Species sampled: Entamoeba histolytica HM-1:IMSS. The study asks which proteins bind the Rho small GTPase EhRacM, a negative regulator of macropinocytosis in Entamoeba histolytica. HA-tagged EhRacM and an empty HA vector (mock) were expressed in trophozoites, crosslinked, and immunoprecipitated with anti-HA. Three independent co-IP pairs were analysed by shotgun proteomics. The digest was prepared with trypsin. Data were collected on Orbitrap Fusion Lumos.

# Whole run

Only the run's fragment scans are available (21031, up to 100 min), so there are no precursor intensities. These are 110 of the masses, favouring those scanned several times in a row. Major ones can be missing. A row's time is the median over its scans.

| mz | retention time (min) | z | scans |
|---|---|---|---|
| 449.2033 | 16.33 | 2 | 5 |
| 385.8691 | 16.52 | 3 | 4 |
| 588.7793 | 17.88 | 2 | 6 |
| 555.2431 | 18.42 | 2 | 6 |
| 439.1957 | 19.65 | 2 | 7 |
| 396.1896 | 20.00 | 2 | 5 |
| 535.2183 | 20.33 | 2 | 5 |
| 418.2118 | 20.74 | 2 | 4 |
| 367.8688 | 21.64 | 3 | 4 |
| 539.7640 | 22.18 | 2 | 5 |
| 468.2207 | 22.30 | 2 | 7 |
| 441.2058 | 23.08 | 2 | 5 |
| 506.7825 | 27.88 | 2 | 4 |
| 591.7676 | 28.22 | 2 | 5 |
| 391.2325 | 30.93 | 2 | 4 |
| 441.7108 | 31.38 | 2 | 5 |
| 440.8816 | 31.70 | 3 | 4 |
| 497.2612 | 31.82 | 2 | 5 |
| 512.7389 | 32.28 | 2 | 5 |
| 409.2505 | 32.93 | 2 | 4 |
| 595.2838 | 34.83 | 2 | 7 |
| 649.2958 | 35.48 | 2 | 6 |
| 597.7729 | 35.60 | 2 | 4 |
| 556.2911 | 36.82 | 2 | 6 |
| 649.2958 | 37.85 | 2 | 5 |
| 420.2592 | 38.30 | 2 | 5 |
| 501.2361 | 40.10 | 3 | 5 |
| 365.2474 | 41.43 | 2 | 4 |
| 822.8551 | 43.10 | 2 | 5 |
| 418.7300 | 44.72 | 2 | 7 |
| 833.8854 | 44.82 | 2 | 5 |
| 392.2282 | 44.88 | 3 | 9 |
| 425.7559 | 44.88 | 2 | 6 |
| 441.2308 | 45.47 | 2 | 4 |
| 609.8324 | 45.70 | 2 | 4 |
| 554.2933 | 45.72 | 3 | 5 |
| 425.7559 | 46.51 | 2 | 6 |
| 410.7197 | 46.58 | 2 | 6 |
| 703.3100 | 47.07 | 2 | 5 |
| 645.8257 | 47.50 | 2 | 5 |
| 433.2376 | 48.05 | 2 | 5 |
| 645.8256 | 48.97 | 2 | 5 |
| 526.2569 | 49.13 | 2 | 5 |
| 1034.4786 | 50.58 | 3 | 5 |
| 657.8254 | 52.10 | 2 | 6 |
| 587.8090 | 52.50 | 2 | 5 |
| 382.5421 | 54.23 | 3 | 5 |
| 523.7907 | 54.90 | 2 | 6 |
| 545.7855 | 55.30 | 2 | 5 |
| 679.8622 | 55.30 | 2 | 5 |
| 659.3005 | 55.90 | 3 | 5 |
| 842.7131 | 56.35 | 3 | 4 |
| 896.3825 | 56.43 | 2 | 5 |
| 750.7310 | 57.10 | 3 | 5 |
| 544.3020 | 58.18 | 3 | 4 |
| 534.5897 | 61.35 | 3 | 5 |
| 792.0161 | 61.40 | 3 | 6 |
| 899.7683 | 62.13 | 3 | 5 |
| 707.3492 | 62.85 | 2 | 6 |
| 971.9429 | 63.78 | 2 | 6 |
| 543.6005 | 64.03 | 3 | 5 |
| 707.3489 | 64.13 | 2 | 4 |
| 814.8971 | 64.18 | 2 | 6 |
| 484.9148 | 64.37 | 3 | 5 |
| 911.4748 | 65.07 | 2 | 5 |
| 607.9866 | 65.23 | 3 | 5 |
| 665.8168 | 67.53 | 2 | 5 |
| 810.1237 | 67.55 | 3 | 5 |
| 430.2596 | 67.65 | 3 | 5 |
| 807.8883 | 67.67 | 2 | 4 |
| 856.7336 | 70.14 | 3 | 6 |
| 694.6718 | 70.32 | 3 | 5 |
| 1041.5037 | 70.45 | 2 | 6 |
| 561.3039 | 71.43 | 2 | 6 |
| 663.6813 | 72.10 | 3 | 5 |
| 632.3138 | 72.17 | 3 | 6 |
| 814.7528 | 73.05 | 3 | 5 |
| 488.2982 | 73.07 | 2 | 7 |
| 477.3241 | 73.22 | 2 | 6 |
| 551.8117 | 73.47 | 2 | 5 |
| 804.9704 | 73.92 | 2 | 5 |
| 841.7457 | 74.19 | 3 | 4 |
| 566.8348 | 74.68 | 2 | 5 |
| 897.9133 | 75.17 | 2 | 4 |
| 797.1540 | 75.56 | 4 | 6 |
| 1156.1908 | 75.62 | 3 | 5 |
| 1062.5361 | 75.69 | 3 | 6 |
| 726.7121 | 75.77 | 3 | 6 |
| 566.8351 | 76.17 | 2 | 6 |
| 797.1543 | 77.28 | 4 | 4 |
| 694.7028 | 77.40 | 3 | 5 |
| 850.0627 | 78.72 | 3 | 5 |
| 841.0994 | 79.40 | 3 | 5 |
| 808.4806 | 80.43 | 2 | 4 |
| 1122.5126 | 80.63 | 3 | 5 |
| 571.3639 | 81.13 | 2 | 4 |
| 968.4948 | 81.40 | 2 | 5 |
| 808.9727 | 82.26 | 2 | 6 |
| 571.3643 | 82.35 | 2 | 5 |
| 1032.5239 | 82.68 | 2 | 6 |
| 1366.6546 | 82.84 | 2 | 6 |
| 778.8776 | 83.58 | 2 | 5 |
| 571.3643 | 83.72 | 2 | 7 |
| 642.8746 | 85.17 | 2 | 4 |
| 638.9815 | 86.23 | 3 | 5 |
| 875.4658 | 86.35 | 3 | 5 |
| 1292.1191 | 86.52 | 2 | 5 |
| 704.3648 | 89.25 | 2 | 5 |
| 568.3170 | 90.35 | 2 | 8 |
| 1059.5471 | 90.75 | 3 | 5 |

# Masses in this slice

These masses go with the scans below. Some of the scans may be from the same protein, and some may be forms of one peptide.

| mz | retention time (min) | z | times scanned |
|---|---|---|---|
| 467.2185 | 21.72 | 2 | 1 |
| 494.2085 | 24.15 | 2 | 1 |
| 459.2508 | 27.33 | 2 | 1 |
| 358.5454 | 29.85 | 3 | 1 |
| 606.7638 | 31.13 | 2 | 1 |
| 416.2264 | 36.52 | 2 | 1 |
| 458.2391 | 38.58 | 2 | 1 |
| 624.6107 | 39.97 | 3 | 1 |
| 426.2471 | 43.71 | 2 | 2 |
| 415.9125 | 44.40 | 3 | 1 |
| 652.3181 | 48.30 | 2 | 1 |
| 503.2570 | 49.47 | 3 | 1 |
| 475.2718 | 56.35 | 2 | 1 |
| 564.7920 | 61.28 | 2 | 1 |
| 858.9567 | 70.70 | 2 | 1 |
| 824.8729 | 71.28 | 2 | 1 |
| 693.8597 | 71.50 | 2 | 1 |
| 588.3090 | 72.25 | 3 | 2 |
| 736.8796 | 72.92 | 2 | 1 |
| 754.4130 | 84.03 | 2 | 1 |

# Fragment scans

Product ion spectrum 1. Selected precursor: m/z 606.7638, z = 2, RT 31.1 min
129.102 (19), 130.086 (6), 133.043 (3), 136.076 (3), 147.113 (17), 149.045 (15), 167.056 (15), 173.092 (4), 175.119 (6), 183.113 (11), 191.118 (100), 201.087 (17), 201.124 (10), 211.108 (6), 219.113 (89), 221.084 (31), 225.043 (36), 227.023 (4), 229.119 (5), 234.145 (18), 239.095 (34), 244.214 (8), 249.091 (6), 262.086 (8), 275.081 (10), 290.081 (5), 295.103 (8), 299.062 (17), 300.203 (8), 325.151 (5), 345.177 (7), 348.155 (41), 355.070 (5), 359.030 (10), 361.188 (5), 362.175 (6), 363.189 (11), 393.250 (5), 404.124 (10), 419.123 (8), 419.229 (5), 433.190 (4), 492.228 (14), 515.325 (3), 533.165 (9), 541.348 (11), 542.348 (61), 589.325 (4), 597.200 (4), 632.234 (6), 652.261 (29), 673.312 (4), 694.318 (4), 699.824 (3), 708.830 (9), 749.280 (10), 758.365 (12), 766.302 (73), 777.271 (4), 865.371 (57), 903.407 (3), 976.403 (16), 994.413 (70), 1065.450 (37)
Identified fragments:
y1 +K	147.113
y2 +S	234.145
y3 +E	363.189
y4 +E	492.228
y5 +C(+57.02)	652.261
y6 +N	766.302
y7 +V	865.371
y7(2+)	433.190
y8 +E	994.413
y9 +A	1065.450
b2 +FA	219.113
b3 +E	348.155
y1-H2O	129.102
y1-NH3	130.086
y3-H2O	345.177
y6-NH3	749.280
y8-H2O	976.403
a2	191.118
int AE-CO	173.092
int AE	201.087
int EV-CO	201.124
int EV-H2O	211.108
int EV	229.119
int C(+57.02)E-CO	262.086
int NC(+57.02)	275.081
int C(+57.02)E	290.081
int NC(+57.02)E	404.124
int C(+57.02)EE	419.123
int NC(+57.02)EE	533.165
imm. C(cam)	133.043
Top hit: FAEVNC(+57.02)EESK [99%]

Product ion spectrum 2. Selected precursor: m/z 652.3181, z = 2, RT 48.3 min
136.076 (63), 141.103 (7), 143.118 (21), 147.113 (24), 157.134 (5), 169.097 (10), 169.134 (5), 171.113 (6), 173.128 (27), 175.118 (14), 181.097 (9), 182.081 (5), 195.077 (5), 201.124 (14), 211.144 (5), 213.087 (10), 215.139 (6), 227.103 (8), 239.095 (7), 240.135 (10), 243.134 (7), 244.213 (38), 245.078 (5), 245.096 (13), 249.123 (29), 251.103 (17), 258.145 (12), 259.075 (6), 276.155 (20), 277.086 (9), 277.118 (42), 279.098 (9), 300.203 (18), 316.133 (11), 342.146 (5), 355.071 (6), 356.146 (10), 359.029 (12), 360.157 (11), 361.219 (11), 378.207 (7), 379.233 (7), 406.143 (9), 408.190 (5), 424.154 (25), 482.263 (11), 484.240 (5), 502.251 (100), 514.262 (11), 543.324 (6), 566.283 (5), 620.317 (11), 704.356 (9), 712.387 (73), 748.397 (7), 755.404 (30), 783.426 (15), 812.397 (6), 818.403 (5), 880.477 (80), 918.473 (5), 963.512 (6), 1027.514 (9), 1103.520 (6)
Identified fragments:
y1 +K	147.113
y2 +E	276.155
y4 +PE	502.251
y6 +PL	712.387
y7 +A	783.426
y8 +P	880.477
y9 +M(+15.99)	1027.514
y9(2+)	514.262
b2 +FE	277.118
b3 +M(+15.99)	424.154
y2-H2O	258.145
y4-H2O	484.240
y9-CH4SO	963.512
y9-CH4SO(2+)	482.263
b3-CH4SO	360.157
b3-H2O	406.143
a2	249.123
precursor-CH4SO(2+)	620.317
int PA-CO	141.103
int PA	169.097
int PL	211.144
int PE	227.103
int M(+15.99)P	245.096
int EM(+15.99)-H2O	259.075
int EM(+15.99)	277.086
int M(+15.99)PA	316.133
int PEE	356.146
int PAPL	379.233
int PLPEE	566.283
Top hit: FEM(+15.99)PAPLPEEK [99%]

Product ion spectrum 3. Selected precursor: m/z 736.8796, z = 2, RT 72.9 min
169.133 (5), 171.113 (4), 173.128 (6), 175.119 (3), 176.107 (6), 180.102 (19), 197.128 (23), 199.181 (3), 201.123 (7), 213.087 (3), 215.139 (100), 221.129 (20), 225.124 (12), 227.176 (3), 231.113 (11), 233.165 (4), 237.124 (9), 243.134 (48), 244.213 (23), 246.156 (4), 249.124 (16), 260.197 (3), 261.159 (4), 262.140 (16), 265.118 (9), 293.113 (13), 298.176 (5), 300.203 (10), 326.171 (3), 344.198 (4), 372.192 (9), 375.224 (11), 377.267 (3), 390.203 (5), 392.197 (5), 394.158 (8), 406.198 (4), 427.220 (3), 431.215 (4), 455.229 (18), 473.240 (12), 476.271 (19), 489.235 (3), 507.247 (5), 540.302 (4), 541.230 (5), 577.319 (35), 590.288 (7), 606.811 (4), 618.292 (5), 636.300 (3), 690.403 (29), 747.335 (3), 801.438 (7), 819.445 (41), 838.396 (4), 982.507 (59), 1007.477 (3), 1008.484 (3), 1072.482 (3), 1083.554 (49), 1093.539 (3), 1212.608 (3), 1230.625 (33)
Identified fragments:
y2 +DK	262.140
y3 +L	375.224
y4 +T	476.271
y5 +T	577.319
y6 +I	690.403
y7 +E	819.445
y8 +Y	982.507
y9 +T	1083.554
y10 +F	1230.625
b2 +EL	243.134
b3 +F	390.203
y7-H2O	801.438
y10-H2O	1212.608
y10-H2O(2+)	606.811
b2-H2O	225.124
b3-H2O	372.192
b4-H2O	473.240
b5-H2O	636.300
a2	215.139
int FT-CO	221.129
int FT-H2O	231.113
int LF-CO	233.165
int TY-CO	237.124
int FT	249.124
int LF	261.159
int TY	265.118
int YE	293.113
int TYE	394.158
int YEI	406.198
int TTLD	431.215
int TYEI	507.247
int FTYE	541.230
Top hit: ELFTYEITTLDK [99%]

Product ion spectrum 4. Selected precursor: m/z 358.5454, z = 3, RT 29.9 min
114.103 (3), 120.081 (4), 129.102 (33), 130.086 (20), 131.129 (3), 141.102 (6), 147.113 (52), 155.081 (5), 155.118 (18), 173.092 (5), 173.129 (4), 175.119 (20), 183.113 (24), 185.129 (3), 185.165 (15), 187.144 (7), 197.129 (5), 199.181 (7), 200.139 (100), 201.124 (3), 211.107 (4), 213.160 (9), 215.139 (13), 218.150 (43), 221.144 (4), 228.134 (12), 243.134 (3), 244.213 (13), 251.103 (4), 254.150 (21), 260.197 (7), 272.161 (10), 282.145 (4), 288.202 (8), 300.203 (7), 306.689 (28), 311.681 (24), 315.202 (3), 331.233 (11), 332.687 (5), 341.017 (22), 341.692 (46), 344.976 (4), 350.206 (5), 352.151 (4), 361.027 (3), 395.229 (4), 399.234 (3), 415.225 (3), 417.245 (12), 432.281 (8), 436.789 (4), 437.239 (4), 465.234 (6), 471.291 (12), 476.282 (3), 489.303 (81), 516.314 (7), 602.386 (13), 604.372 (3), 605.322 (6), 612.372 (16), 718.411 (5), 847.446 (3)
Identified fragments:
y1 +K	147.113
y4 +NSK	476.282
y5 +E	605.322
y6 +I	718.411
y7 +E	847.446
y1-H2O	129.102
y1-NH3	130.086
y7-H2O(2+)	415.225
a2	199.181
Top hit: IIEIENSKK [15%]; else EIKQISIDK [10%]

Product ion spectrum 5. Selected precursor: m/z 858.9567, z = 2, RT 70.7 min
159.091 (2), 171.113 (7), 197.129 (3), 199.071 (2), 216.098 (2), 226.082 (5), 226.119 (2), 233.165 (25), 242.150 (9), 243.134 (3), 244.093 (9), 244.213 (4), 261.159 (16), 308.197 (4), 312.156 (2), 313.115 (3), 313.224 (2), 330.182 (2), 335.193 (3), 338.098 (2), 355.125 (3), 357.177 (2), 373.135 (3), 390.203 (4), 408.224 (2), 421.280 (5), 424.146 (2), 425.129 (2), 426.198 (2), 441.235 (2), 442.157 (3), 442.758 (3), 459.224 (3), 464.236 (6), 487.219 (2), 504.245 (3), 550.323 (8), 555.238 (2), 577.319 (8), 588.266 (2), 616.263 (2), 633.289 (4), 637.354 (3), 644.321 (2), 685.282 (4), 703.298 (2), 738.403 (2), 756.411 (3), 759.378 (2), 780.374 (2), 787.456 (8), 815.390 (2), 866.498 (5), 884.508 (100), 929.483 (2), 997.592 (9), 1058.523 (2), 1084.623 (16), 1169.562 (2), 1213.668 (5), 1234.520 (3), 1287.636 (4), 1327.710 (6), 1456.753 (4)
Identified fragments:
y3 +STK	335.193
y4 +E	464.236
y5 +I	577.319
y7 +PI	787.456
y8 +P	884.508
y8(2+)	442.758
y9 +L	997.592
y10 +S	1084.623
y11 +E	1213.668
y12 +N	1327.710
y13 +E	1456.753
b2 +FL	261.159
b3 +E	390.203
b4 +N	504.245
b5 +E	633.289
y8-H2O	866.498
b4-NH3	487.219
b5-NH3	616.263
b6-NH3	703.298
b7-H2O	815.390
a2	233.165
int EN-CO	216.098
int EN-H2O	226.082
int LE	243.134
int EN	244.093
int LPP	308.197
int ENE-H2O	355.125
int LEN	357.177
int ENE	373.135
int LPPI	421.280
int PPIIE	550.323
int PPIIES	637.354
Top hit: FLENESLPPIIESTK [99%]

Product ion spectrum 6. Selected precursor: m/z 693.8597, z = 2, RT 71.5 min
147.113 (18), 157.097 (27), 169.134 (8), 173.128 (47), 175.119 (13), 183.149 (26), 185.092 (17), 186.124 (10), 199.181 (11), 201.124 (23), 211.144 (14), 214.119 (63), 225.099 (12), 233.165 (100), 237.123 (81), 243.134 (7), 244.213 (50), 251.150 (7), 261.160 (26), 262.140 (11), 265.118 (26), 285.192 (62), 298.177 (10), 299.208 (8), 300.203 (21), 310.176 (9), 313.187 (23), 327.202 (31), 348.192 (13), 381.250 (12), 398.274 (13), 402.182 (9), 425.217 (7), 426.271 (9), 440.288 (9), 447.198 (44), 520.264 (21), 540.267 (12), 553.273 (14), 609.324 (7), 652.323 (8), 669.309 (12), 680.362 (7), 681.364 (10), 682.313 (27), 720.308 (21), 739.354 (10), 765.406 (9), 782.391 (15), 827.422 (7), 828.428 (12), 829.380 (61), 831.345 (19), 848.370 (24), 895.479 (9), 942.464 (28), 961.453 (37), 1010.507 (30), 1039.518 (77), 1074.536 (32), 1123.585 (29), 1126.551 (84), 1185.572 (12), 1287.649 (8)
Identified fragments:
y1 +R	175.119
y3 +YS	425.217
y4 +Q	553.273
y5 +E	682.313
y6 +F	829.380
y7 +L	942.464
y8 +P	1039.518
y8(2+)	520.264
y9 +S	1126.551
b2 +FI	261.160
b3 +S	348.192
a2	233.165
int ISP	298.177
Top hit: FISPLFEQYSR [99%]

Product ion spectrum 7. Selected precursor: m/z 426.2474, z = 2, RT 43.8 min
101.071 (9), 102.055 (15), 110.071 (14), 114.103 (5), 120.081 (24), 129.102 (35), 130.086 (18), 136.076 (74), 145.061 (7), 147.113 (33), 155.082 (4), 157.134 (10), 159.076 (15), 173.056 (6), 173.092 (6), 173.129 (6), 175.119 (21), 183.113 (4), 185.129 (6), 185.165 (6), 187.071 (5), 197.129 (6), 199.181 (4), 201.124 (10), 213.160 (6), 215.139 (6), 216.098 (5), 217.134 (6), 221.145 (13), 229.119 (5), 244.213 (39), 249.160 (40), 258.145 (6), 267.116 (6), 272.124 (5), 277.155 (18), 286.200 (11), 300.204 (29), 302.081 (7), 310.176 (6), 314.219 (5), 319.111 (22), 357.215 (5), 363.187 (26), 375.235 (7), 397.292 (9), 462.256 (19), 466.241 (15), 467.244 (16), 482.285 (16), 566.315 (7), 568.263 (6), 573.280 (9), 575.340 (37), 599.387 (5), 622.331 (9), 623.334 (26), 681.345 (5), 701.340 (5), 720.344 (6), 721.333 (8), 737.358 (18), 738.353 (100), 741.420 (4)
Identified fragments:
y1 +K	147.113
y3 +SE	363.187
y4 +V	462.256
y5 +L	575.340
b2 +IY	277.155
y1-H2O	129.102
y1-NH3	130.086
y2-H2O	258.145
a2	249.160
imm. E	102.055
imm. Y	136.076
Top hit: IYLVSEK [95%]

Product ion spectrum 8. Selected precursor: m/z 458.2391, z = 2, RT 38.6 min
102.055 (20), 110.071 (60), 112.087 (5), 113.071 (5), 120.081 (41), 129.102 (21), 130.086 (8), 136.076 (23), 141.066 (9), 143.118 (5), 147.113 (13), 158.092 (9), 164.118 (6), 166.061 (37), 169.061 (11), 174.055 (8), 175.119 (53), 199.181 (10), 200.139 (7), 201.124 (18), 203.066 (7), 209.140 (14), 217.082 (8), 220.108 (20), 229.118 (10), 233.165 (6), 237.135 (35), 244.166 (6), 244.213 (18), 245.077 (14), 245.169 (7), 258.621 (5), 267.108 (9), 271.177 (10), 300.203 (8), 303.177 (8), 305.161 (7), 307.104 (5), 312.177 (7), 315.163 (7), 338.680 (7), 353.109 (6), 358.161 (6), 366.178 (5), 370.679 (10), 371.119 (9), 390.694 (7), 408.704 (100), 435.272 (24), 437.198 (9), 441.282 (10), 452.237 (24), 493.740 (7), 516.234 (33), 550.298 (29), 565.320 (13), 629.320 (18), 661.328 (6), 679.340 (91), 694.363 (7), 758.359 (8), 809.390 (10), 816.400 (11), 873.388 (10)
Identified fragments:
y1 +R	175.119
y3 +LF	435.272
y4 +D	550.298
y5 +E	679.340
y6 +H	816.400
y6(2+)	408.704
b2 +VH	237.135
b3 +E	366.178
y1-NH3	158.092
y2-NH3	305.161
y5-H2O	661.328
a2	209.140
int DL-CO	201.124
int ED-CO	217.082
int DL	229.118
int ED	245.077
int HE	267.108
int EDL	358.161
imm. E	102.055
imm. H	110.071
imm. R-NH3	112.087
imm. F	120.081
Top hit: VHEDLFR [99%]
Likely also present: EGSDLDELGM(+15.99)HR/3 at m/z 458.87, with y2 312.177, y4 516.234, y5 629.320, y6 758.359, y7 873.388

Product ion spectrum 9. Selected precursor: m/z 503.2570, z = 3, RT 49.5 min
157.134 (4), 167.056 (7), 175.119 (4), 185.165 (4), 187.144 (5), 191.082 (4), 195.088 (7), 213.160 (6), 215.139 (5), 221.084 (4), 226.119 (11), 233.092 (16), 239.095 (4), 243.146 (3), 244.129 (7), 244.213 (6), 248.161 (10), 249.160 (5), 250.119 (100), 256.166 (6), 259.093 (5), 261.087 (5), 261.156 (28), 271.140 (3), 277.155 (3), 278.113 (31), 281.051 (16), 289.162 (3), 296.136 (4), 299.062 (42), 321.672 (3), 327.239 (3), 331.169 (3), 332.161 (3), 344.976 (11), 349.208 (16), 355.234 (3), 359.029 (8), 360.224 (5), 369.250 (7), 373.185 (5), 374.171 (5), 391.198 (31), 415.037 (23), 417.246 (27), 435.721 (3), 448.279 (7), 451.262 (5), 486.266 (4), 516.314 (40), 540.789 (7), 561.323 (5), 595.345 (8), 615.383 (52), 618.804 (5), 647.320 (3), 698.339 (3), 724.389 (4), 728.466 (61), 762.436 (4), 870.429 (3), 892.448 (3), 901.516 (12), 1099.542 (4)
Identified fragments:
y2 +TK	248.161
y3 +T	349.208
y4 +V	448.279
y5 +F	595.345
y6 +E	724.389
y9 +NFN	1099.542
y10(2+) +H	618.804
y11(2+) +G	647.320
b2 +LT	215.139
a2	187.144
Top hit: LTGHNFNEFVTTK [90%]
Likely also present: NYLVVGVNK/2 at m/z 503.29, with y2 261.156, b2 278.113, y3 360.224, b3 391.198, y4 417.246, y5 516.314, y6 615.383, y7 728.466

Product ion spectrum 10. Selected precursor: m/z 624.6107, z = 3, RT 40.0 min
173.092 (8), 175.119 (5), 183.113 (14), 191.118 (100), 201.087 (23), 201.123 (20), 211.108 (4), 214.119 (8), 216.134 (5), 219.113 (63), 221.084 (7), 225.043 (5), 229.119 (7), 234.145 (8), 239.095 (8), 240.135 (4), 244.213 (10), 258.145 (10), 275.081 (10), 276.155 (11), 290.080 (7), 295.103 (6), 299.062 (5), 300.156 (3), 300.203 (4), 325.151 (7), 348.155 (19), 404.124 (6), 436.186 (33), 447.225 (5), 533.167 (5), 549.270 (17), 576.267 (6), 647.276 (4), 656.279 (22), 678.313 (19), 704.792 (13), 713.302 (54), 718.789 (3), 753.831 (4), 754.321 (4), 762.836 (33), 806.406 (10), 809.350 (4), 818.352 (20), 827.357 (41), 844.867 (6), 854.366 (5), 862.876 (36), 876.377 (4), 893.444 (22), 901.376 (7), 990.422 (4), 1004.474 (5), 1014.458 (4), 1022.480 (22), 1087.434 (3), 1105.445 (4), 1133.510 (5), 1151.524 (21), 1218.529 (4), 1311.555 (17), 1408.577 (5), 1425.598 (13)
Against scan 1, the neutral mass is about 659.30 Da heavier. The peaks in common include that scan's b2 and b3. Shifted by that mass: that scan's y1 to 806.406 (y6 here), y2 to 893.444 (y7 here), y3 to 1022.480 (y8 here), y4 to 1151.524 (y9 here), y5 to 1311.555 (y10 here).
Identified fragments:
y2 +EK	276.155
y3 +C(+57.02)	436.186
y4 +I	549.270
y5 +E	678.313
y6 +K	806.406
y7 +S	893.444
y8 +E	1022.480
y9 +E	1151.524
y9(2+)	576.267
y10 +C(+57.02)	1311.555
y10(2+)	656.279
y11 +N	1425.598
y11(2+)	713.302
y12(2+) +V	762.836
y13(2+) +E	827.357
y14(2+) +A	862.876
b2 +FA	219.113
b3 +E	348.155
b4 +V	447.225
y2-H2O	258.145
y8-H2O	1004.474
y9-H2O	1133.510
y10-H2O(2+)	647.276
y11-NH3	1408.577
y11-NH3(2+)	704.792
y12-H2O(2+)	753.831
y12-NH3(2+)	754.321
y13-H2O(2+)	818.352
a2	191.118
int AE-CO	173.092
int AE	201.087
int EV-CO	201.123
int EV-H2O	211.108
int VN	214.119
int SK	216.134
int EV	229.119
int NC(+57.02)	275.081
int C(+57.02)E	290.080
int AEV	300.156
int NC(+57.02)E	404.124
int NC(+57.02)EE	533.167
Top hit: FAEVNC(+57.02)EESKEIC(+57.02)EK [99%]

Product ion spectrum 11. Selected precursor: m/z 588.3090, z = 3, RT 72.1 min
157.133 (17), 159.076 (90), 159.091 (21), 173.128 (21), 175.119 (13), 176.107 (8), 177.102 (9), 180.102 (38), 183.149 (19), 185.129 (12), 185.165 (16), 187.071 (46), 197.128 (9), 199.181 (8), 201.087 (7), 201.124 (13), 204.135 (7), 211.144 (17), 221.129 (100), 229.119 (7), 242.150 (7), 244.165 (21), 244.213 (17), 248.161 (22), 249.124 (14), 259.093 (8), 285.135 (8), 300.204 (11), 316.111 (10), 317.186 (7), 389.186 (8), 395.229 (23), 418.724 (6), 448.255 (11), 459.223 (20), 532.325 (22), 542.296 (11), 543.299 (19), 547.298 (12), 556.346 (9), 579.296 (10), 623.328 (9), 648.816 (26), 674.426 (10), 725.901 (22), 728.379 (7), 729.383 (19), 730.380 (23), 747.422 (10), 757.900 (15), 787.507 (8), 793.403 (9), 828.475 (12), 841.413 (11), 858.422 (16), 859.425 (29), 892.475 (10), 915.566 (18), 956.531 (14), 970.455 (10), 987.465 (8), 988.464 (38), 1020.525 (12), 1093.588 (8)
Identified fragments:
y1 +R	175.119
y4 +PLF	532.325
y6 +NM(+15.99)	793.403
y7 +V	892.475
y8 +Q	1020.525
y9(2+) +H	579.296
y12(2+) +PLF	757.900
b2 +TF	249.124
y7-CH4SO	828.475
y8-CH4SO	956.531
y9-CH4SO	1093.588
y9-CH4SO(2+)	547.298
y12-CH4SO(2+)	725.901
a2	221.129
Top hit: TFPLFHQVNM(+15.99)PLFR [99%]

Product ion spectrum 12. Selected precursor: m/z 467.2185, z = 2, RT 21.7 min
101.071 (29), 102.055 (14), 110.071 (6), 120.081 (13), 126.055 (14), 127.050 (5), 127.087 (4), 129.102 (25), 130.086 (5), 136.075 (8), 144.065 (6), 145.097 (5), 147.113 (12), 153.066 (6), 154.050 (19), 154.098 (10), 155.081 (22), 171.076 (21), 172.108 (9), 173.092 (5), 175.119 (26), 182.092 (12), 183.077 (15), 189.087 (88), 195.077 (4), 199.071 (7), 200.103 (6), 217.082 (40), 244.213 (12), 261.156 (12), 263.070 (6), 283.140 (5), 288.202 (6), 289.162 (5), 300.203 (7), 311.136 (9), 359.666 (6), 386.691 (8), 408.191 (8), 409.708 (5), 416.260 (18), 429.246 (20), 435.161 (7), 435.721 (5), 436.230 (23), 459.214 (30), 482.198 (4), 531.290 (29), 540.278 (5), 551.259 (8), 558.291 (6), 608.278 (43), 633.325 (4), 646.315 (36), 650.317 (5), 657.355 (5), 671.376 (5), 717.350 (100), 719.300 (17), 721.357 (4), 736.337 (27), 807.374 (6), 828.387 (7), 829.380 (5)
Identified fragments:
y1 +R	175.119
y2 +I	288.202
y3 +Q	416.260
y4 +D	531.290
y5 +D	646.315
y6 +A	717.350
b2 +SE	217.082
y7-H2O	828.387
b2-H2O	199.071
a2	189.087
imm. Q	101.071
imm. E	102.055
Top hit: SEADDQIR [99%]

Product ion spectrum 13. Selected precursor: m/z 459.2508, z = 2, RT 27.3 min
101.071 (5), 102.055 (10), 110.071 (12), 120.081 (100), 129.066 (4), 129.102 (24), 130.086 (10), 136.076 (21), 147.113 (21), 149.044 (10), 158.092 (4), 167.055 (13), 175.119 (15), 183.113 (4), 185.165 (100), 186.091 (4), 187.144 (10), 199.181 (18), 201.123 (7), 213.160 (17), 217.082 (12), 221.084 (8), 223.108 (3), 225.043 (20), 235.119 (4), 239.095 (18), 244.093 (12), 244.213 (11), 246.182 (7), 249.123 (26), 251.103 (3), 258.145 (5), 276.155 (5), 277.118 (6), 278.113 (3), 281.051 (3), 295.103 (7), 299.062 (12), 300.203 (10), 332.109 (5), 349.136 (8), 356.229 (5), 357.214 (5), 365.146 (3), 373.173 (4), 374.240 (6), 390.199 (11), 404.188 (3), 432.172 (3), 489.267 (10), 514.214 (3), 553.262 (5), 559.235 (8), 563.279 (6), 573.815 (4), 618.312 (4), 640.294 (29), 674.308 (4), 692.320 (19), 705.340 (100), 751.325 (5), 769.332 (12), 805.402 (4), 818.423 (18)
Identified fragments:
y1 +K	147.113
y2 +V	246.182
y3 +Q	374.240
y4 +D	489.267
y5 +E	618.312
y6 +S	705.340
y7 +I	818.423
b2 +VI	213.160
y1-H2O	129.102
y1-NH3	130.086
y3-H2O	356.229
y3-NH3	357.214
a2	185.165
int SED	332.109
imm. Q	101.071
imm. E	102.055
Top hit: VISEDQVK [99%]

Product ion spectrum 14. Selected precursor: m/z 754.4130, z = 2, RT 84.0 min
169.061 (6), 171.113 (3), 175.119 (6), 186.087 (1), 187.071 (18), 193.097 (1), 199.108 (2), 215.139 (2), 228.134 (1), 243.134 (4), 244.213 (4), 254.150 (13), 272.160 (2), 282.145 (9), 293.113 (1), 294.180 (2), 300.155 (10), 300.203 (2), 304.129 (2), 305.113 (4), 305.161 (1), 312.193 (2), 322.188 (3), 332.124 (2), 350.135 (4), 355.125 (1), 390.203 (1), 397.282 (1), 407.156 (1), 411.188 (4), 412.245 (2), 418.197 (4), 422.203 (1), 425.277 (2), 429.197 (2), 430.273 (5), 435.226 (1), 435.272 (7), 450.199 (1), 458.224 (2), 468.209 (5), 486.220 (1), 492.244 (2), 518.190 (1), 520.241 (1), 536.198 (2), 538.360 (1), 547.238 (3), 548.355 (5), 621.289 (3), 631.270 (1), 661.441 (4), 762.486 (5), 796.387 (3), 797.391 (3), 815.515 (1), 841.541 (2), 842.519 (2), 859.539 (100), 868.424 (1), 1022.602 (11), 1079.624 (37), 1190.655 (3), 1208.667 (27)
Identified fragments:
y1 +R	175.119
y2 +F	322.188
y3 +L	435.272
y4 +I	548.355
y5 +L	661.441
y6 +T	762.486
y7 +P	859.539
y7(2+)	430.273
y8 +Y	1022.602
y9 +G	1079.624
y10 +E	1208.667
b2 +EG	187.071
b3 +I	300.155
b4 +E	429.197
b5 +G	486.220
y2-NH3	305.161
y7-NH3	842.519
y10-H2O	1190.655
b2-H2O	169.061
b3-H2O	282.145
b4-H2O	411.188
b5-H2O	468.209
b6-H2O	631.270
a3	272.160
a5	458.224
int GI	171.113
int PT	199.108
int TL	215.139
int IE	243.134
int PTL-H2O	294.180
int PTL	312.193
int EGY-H2O	332.124
int EGY	350.135
int PTLI	425.277
int PTLIL	538.360
Top hit: EGIEGYPTLILFR [99%]

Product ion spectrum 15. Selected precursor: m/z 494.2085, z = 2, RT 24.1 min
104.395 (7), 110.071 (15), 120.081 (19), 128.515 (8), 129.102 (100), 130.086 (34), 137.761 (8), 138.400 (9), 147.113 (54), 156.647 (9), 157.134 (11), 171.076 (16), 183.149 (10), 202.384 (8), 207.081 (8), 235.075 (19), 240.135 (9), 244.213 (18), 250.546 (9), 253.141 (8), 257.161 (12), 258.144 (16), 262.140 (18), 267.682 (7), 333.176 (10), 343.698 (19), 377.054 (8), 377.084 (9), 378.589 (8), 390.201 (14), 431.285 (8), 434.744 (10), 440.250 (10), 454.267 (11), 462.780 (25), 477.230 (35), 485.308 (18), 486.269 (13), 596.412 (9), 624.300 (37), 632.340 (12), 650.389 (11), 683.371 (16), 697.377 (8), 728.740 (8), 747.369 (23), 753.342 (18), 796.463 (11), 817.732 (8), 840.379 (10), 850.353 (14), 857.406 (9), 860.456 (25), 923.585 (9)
Identified fragments:
y1 +K	147.113
y2 +D	262.140
y3 +A	333.176
y4 +G	390.201
y5 +S	477.230
y6 +F	624.300
y7 +E	753.342
y8 +S	840.379
b2 +M(+15.99)S	235.075
y1-H2O	129.102
y1-NH3	130.086
b2-CH4SO	171.076
a2	207.081
imm. F	120.081
Top hit: M(+15.99)SEFSGADK [99%]
Likely also present: KLDM(+15.99)PIQK/2 at m/z 494.78, with y4 485.308, y5 632.340, y6 747.369, y7 860.456

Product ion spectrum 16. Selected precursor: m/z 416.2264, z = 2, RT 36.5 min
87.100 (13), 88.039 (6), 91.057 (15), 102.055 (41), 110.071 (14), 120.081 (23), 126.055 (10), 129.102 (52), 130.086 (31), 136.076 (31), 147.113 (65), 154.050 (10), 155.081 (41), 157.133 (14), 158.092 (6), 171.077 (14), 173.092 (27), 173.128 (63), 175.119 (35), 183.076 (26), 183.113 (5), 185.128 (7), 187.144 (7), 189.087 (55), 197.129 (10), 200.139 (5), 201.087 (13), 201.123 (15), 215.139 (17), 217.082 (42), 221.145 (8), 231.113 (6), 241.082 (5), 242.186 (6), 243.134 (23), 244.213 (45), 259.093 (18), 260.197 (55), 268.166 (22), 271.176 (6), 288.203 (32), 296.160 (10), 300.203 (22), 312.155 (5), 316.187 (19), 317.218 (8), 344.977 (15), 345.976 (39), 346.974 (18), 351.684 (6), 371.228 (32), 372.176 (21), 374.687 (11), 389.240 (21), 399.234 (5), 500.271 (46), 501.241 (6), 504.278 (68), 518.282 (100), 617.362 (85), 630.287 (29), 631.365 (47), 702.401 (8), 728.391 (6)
Identified fragments:
y1 +K	147.113
y2 +L	260.197
y3 +E	389.240
y4 +E	518.282
y5 +I	631.365
y5(2+)	316.187
y6 +A	702.401
b2 +EA	201.087
y1-H2O	129.102
y1-NH3	130.086
y2-H2O	242.186
y3-H2O	371.228
y4-H2O	500.271
b2-H2O	183.076
b3-H2O	296.160
a1	102.055
a2	173.092
int IEE	372.176
Top hit: EAIEELK [90%]; else EALEELK [5%]

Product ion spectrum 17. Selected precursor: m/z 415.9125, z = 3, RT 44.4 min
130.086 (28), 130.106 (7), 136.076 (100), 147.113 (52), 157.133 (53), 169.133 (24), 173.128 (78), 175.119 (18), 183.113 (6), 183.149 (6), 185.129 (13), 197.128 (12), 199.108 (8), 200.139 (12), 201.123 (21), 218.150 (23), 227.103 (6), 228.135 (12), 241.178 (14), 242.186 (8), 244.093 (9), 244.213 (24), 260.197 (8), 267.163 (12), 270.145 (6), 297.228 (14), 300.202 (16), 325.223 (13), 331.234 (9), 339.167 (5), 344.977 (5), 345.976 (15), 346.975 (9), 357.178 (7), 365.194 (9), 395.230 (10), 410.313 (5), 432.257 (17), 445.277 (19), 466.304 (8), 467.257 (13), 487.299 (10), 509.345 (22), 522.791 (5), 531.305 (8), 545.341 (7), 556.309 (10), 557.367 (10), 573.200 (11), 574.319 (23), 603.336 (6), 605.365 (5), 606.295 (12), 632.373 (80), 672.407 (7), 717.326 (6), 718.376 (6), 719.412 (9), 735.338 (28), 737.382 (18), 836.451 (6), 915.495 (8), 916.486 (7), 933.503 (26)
Identified fragments:
y1 +K	147.113
y2 +A	218.150
y3 +L	331.234
y4 +N	445.277
y5 +E	574.319
y6 +Y	737.382
y7 +V	836.451
y8 +P	933.503
y8(2+)	467.257
y9(2+) +K	531.305
b2 +AL	185.129
b5 +KPV	509.345
b6 +Y	672.407
b8 +EN	915.495
y1-NH3	130.086
y2-H2O	200.139
y2-NH3	201.123
y5-H2O	556.309
y9-NH3(2+)	522.791
b4-NH3(2+)	197.128
a2	157.133
int NL	228.135
int LK	242.186
int EN	244.093
int KPV	325.223
int ENL-H2O	339.167
int ENL	357.178
imm. Y	136.076
Top hit: ALKPVYENLAK [99%]

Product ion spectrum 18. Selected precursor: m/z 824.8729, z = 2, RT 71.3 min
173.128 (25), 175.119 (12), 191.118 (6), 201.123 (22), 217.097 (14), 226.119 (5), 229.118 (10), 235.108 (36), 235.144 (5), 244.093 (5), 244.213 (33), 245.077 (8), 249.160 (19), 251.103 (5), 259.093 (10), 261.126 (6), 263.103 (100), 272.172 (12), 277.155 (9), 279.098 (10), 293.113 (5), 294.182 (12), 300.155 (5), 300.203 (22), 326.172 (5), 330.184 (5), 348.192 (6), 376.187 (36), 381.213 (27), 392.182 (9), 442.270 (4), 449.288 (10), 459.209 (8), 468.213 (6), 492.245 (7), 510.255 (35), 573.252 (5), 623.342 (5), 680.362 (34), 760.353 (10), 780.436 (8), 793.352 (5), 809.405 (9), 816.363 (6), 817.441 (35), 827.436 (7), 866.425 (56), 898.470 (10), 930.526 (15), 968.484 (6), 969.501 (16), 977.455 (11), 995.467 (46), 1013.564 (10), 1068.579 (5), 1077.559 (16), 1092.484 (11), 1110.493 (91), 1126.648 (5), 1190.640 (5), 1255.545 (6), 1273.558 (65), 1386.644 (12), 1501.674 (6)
Identified fragments:
y2 +FK	294.182
y3 +S	381.213
y4 +E	510.255
y5 +I	623.342
y6 +G	680.362
y7 +E	809.405
y8 +G	866.425
y9 +E	995.467
y10 +D	1110.493
y11 +Y	1273.558
y12 +L	1386.644
y13 +D	1501.674
b2 +FD	263.103
b3 +L	376.187
y2-NH3	277.155
y4-H2O	492.245
y9-H2O	977.455
y10-H2O	1092.484
y11-H2O	1255.545
a2	235.108
a3	348.192
precursor-NH3(2+)	816.363
int DL-CO	201.123
int DL	229.118
int GEG	244.093
int DE	245.077
int YD-CO	251.103
int YD	279.098
int EGI	300.155
int DLY	392.182
Top hit: FDLYDEGEGIESFK [99%]
Likely also present: QLQAEQQAAYEAAVAANEAAAVPR/3 at m/z 824.08, with y1 175.119, y2 272.172, y8 827.436, y9 898.470, b9 968.484, y11 1068.579

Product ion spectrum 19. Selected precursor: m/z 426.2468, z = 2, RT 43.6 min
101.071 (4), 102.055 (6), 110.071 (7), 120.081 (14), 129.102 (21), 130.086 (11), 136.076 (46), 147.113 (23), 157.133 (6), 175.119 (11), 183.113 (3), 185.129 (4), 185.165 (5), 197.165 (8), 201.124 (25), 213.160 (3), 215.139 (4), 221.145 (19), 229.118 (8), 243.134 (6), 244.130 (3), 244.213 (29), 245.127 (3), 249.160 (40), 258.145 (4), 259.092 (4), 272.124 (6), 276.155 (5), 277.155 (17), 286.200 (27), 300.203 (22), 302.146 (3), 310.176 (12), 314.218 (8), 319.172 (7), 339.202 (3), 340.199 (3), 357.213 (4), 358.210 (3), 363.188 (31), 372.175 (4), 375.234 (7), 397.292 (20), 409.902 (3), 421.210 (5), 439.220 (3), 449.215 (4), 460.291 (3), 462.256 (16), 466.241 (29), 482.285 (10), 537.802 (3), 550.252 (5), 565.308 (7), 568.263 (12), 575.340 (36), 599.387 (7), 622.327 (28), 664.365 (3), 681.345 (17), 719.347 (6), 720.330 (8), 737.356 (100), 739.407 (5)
Same precursor as scan 7 and at about the same time. Shared peaks include scan 7's b2, y1, y3, y4 and y5.
Identified fragments:
y1 +K	147.113
y2 +E	276.155
y3 +S	363.188
y4 +V	462.256
y5 +L	575.340
b2 +IY	277.155
y1-H2O	129.102
y1-NH3	130.086
y2-H2O	258.145
a2	249.160
imm. E	102.055
imm. Y	136.076
Top hit: IYLVSEK [99%]

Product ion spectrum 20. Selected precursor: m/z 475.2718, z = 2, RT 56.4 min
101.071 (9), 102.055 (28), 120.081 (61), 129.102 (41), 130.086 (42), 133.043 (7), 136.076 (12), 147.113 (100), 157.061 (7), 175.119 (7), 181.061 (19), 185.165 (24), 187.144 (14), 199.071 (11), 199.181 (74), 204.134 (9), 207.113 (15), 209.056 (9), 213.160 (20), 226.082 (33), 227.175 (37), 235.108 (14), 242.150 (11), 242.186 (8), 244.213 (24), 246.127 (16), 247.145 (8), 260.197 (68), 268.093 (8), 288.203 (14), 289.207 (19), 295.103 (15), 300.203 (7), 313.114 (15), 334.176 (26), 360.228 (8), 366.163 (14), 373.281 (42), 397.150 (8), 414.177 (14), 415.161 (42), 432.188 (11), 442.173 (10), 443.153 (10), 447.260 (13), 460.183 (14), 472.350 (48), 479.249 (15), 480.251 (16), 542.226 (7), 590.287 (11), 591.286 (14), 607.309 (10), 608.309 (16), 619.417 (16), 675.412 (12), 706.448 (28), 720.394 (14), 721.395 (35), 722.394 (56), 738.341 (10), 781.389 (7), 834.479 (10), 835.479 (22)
Identified fragments:
y1 +K	147.113
y2 +I	260.197
y3 +I	373.281
y4 +V	472.350
y5 +F	619.417
y6 +S	706.448
y1-H2O	129.102
y1-NH3	130.086
y2-H2O	242.186
b2-H2O	226.082
b3-H2O	313.114
b4-H2O	460.183
a1	102.055
int SFV	334.176
int FVI	360.228
int SFVI	447.260
imm. F	120.081
Top hit: ENSFVIIK [99%]

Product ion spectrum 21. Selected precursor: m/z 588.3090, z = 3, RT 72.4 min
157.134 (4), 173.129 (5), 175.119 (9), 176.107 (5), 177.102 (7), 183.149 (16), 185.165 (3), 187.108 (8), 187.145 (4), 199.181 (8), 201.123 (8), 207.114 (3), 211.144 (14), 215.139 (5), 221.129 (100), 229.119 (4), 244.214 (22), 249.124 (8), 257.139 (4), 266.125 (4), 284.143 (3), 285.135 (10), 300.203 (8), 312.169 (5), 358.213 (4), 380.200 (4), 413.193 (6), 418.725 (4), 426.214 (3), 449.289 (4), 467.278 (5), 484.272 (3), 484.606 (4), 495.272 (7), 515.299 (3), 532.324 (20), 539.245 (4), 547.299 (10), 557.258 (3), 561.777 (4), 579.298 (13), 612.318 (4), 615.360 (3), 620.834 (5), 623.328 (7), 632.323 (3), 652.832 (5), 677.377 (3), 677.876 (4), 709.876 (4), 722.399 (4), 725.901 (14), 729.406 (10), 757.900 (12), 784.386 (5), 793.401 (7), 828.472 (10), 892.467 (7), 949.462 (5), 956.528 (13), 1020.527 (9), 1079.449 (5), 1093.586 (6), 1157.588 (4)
Same precursor as scan 11 and at about the same time. Shared peaks include that scan's b2, y1, y4, y6, y7, y8, y9(2+) and y12(2+).
Identified fragments:
y1 +R	175.119
y4 +PLF	532.324
y6 +NM(+15.99)	793.401
y7 +V	892.467
y8 +Q	1020.527
y9 +H	1157.588
y9(2+)	579.298
y10(2+) +F	652.832
y12(2+) +PL	757.900
b2 +TF	249.124
y4-NH3	515.299
y5-CH4SO	615.360
y6-CH4SO	729.406
y7-CH4SO	828.472
y8-CH4SO	956.528
y9-CH4SO	1093.586
y9-CH4SO(2+)	547.299
y10-CH4SO(2+)	620.834
y12-CH4SO(2+)	725.901
a2	221.129
int FPL	358.213
int FHQ	413.193
int PLFH	495.272
int PLFHQ	623.328
int PLFHQV	722.399
Top hit: TFPLFHQVNM(+15.99)PLFR [99%]

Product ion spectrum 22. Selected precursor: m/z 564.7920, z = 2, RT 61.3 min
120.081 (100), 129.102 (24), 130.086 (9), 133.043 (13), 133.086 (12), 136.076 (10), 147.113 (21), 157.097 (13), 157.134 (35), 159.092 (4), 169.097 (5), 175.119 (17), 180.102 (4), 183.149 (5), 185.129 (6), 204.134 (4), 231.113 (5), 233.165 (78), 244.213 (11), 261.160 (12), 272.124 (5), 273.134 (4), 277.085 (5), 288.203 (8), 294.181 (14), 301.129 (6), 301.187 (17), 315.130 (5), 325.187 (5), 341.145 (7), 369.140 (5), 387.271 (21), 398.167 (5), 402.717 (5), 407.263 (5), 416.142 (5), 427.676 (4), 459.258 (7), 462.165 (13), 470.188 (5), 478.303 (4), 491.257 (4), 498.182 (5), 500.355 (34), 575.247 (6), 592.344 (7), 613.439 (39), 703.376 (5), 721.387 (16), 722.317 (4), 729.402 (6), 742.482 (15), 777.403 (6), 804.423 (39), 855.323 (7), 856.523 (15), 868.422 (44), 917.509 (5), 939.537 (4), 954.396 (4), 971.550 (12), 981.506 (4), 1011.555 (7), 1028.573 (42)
Identified fragments:
y1 +K	147.113
y2 +F	294.181
y3 +L	407.263
y4 +A	478.303
y5 +N	592.344
y6 +E	721.387
y7 +M(+15.99)	868.422
y8 +I	981.506
y8(2+)	491.257
b2 +FI	261.160
b6	722.317
y1-H2O	129.102
y1-NH3	130.086
y6-H2O	703.376
y7-CH4SO	804.423
y8-CH4SO	917.509
y8-CH4SO(2+)	459.258
a2	233.165
int ENA	315.130
int M(+15.99)ENA	462.165
imm. F	120.081
Top hit: FIM(+15.99)ENALFK [99%]
Likely also present: VGDNELIVLR/2 at m/z 564.33, with b2 157.097, y1 175.119, b3 272.124, y2 288.203, y3 387.271, y4 500.355, y5 613.439, y6 742.482, y7 856.523, y8 971.550, y9 1028.573

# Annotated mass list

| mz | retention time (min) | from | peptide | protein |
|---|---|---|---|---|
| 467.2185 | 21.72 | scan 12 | SEADDQIR | protein disulfide-isomerase (C4LU87) |
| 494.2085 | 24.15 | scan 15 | M(+15.99)SEFSGADK | Thioredoxin (C4MBD8) |
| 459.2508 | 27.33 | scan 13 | VISEDQVK | protein disulfide-isomerase (C4LU87) |
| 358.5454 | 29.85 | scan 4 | IIEIENSKK (only a guess) | - |
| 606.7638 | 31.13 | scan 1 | FAEVNC(+57.02)EESK | protein disulfide-isomerase (C4LU87) |
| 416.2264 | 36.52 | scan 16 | EAIEELK | protein disulfide-isomerase (C4LU87) |
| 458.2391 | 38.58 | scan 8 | VHEDLFR | protein disulfide-isomerase (C4LU87) |
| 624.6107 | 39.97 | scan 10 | FAEVNC(+57.02)EESKEIC(+57.02)EK | protein disulfide-isomerase (C4LU87) |
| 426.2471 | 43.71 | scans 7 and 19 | IYLVSEK | protein disulfide-isomerase (C4LU87) |
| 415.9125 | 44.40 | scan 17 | ALKPVYENLAK | protein disulfide-isomerase (C4LU87) |
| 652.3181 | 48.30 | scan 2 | FEM(+15.99)PAPLPEEK | protein disulfide-isomerase (C4LU87) |
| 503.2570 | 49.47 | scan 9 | LTGHNFNEFVTTK | protein disulfide-isomerase (C4LU87) |
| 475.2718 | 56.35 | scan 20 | ENSFVIIK | protein disulfide-isomerase (C4LU87) |
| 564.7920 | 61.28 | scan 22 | FIM(+15.99)ENALFK | protein disulfide-isomerase (C4LU87) |
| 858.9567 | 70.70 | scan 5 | FLENESLPPIIESTK | protein disulfide-isomerase (C4LU87) |
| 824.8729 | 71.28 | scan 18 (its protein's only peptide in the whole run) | FDLYDEGEGIESFK | ADF-H domain-containing protein (C4LXZ3) (rests on one peptide) |
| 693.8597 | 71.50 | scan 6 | FISPLFEQYSR | Thioredoxin (C4MBD8) |
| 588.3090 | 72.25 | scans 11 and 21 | TFPLFHQVNM(+15.99)PLFR | protein disulfide-isomerase (C4LU87) |
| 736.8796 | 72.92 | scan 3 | ELFTYEITTLDK | protein disulfide-isomerase (C4LU87) |
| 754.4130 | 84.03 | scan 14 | EGIEGYPTLILFR | protein disulfide-isomerase (C4LU87) |

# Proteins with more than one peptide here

- Scans 1, 2, 3, 5, 7, 8, 9, 10, 11, 12, 13, 14, 16, 17, 19, 20, 21 and 22: 16 peptides of protein disulfide-isomerase (EHI_110350, C4LU87). These scans cover residues 62-72, 80-107, 127-148, 151-166, 202-213, 227-240, 261-267, 285-292, 361-373, 434-440 and 461-480 of its 504 residues.
- Scans 6 and 15: 2 peptides of Thioredoxin (EHI_053840, C4MBD8). These scans cover residues 35-45 and 84-92 of its 105 residues.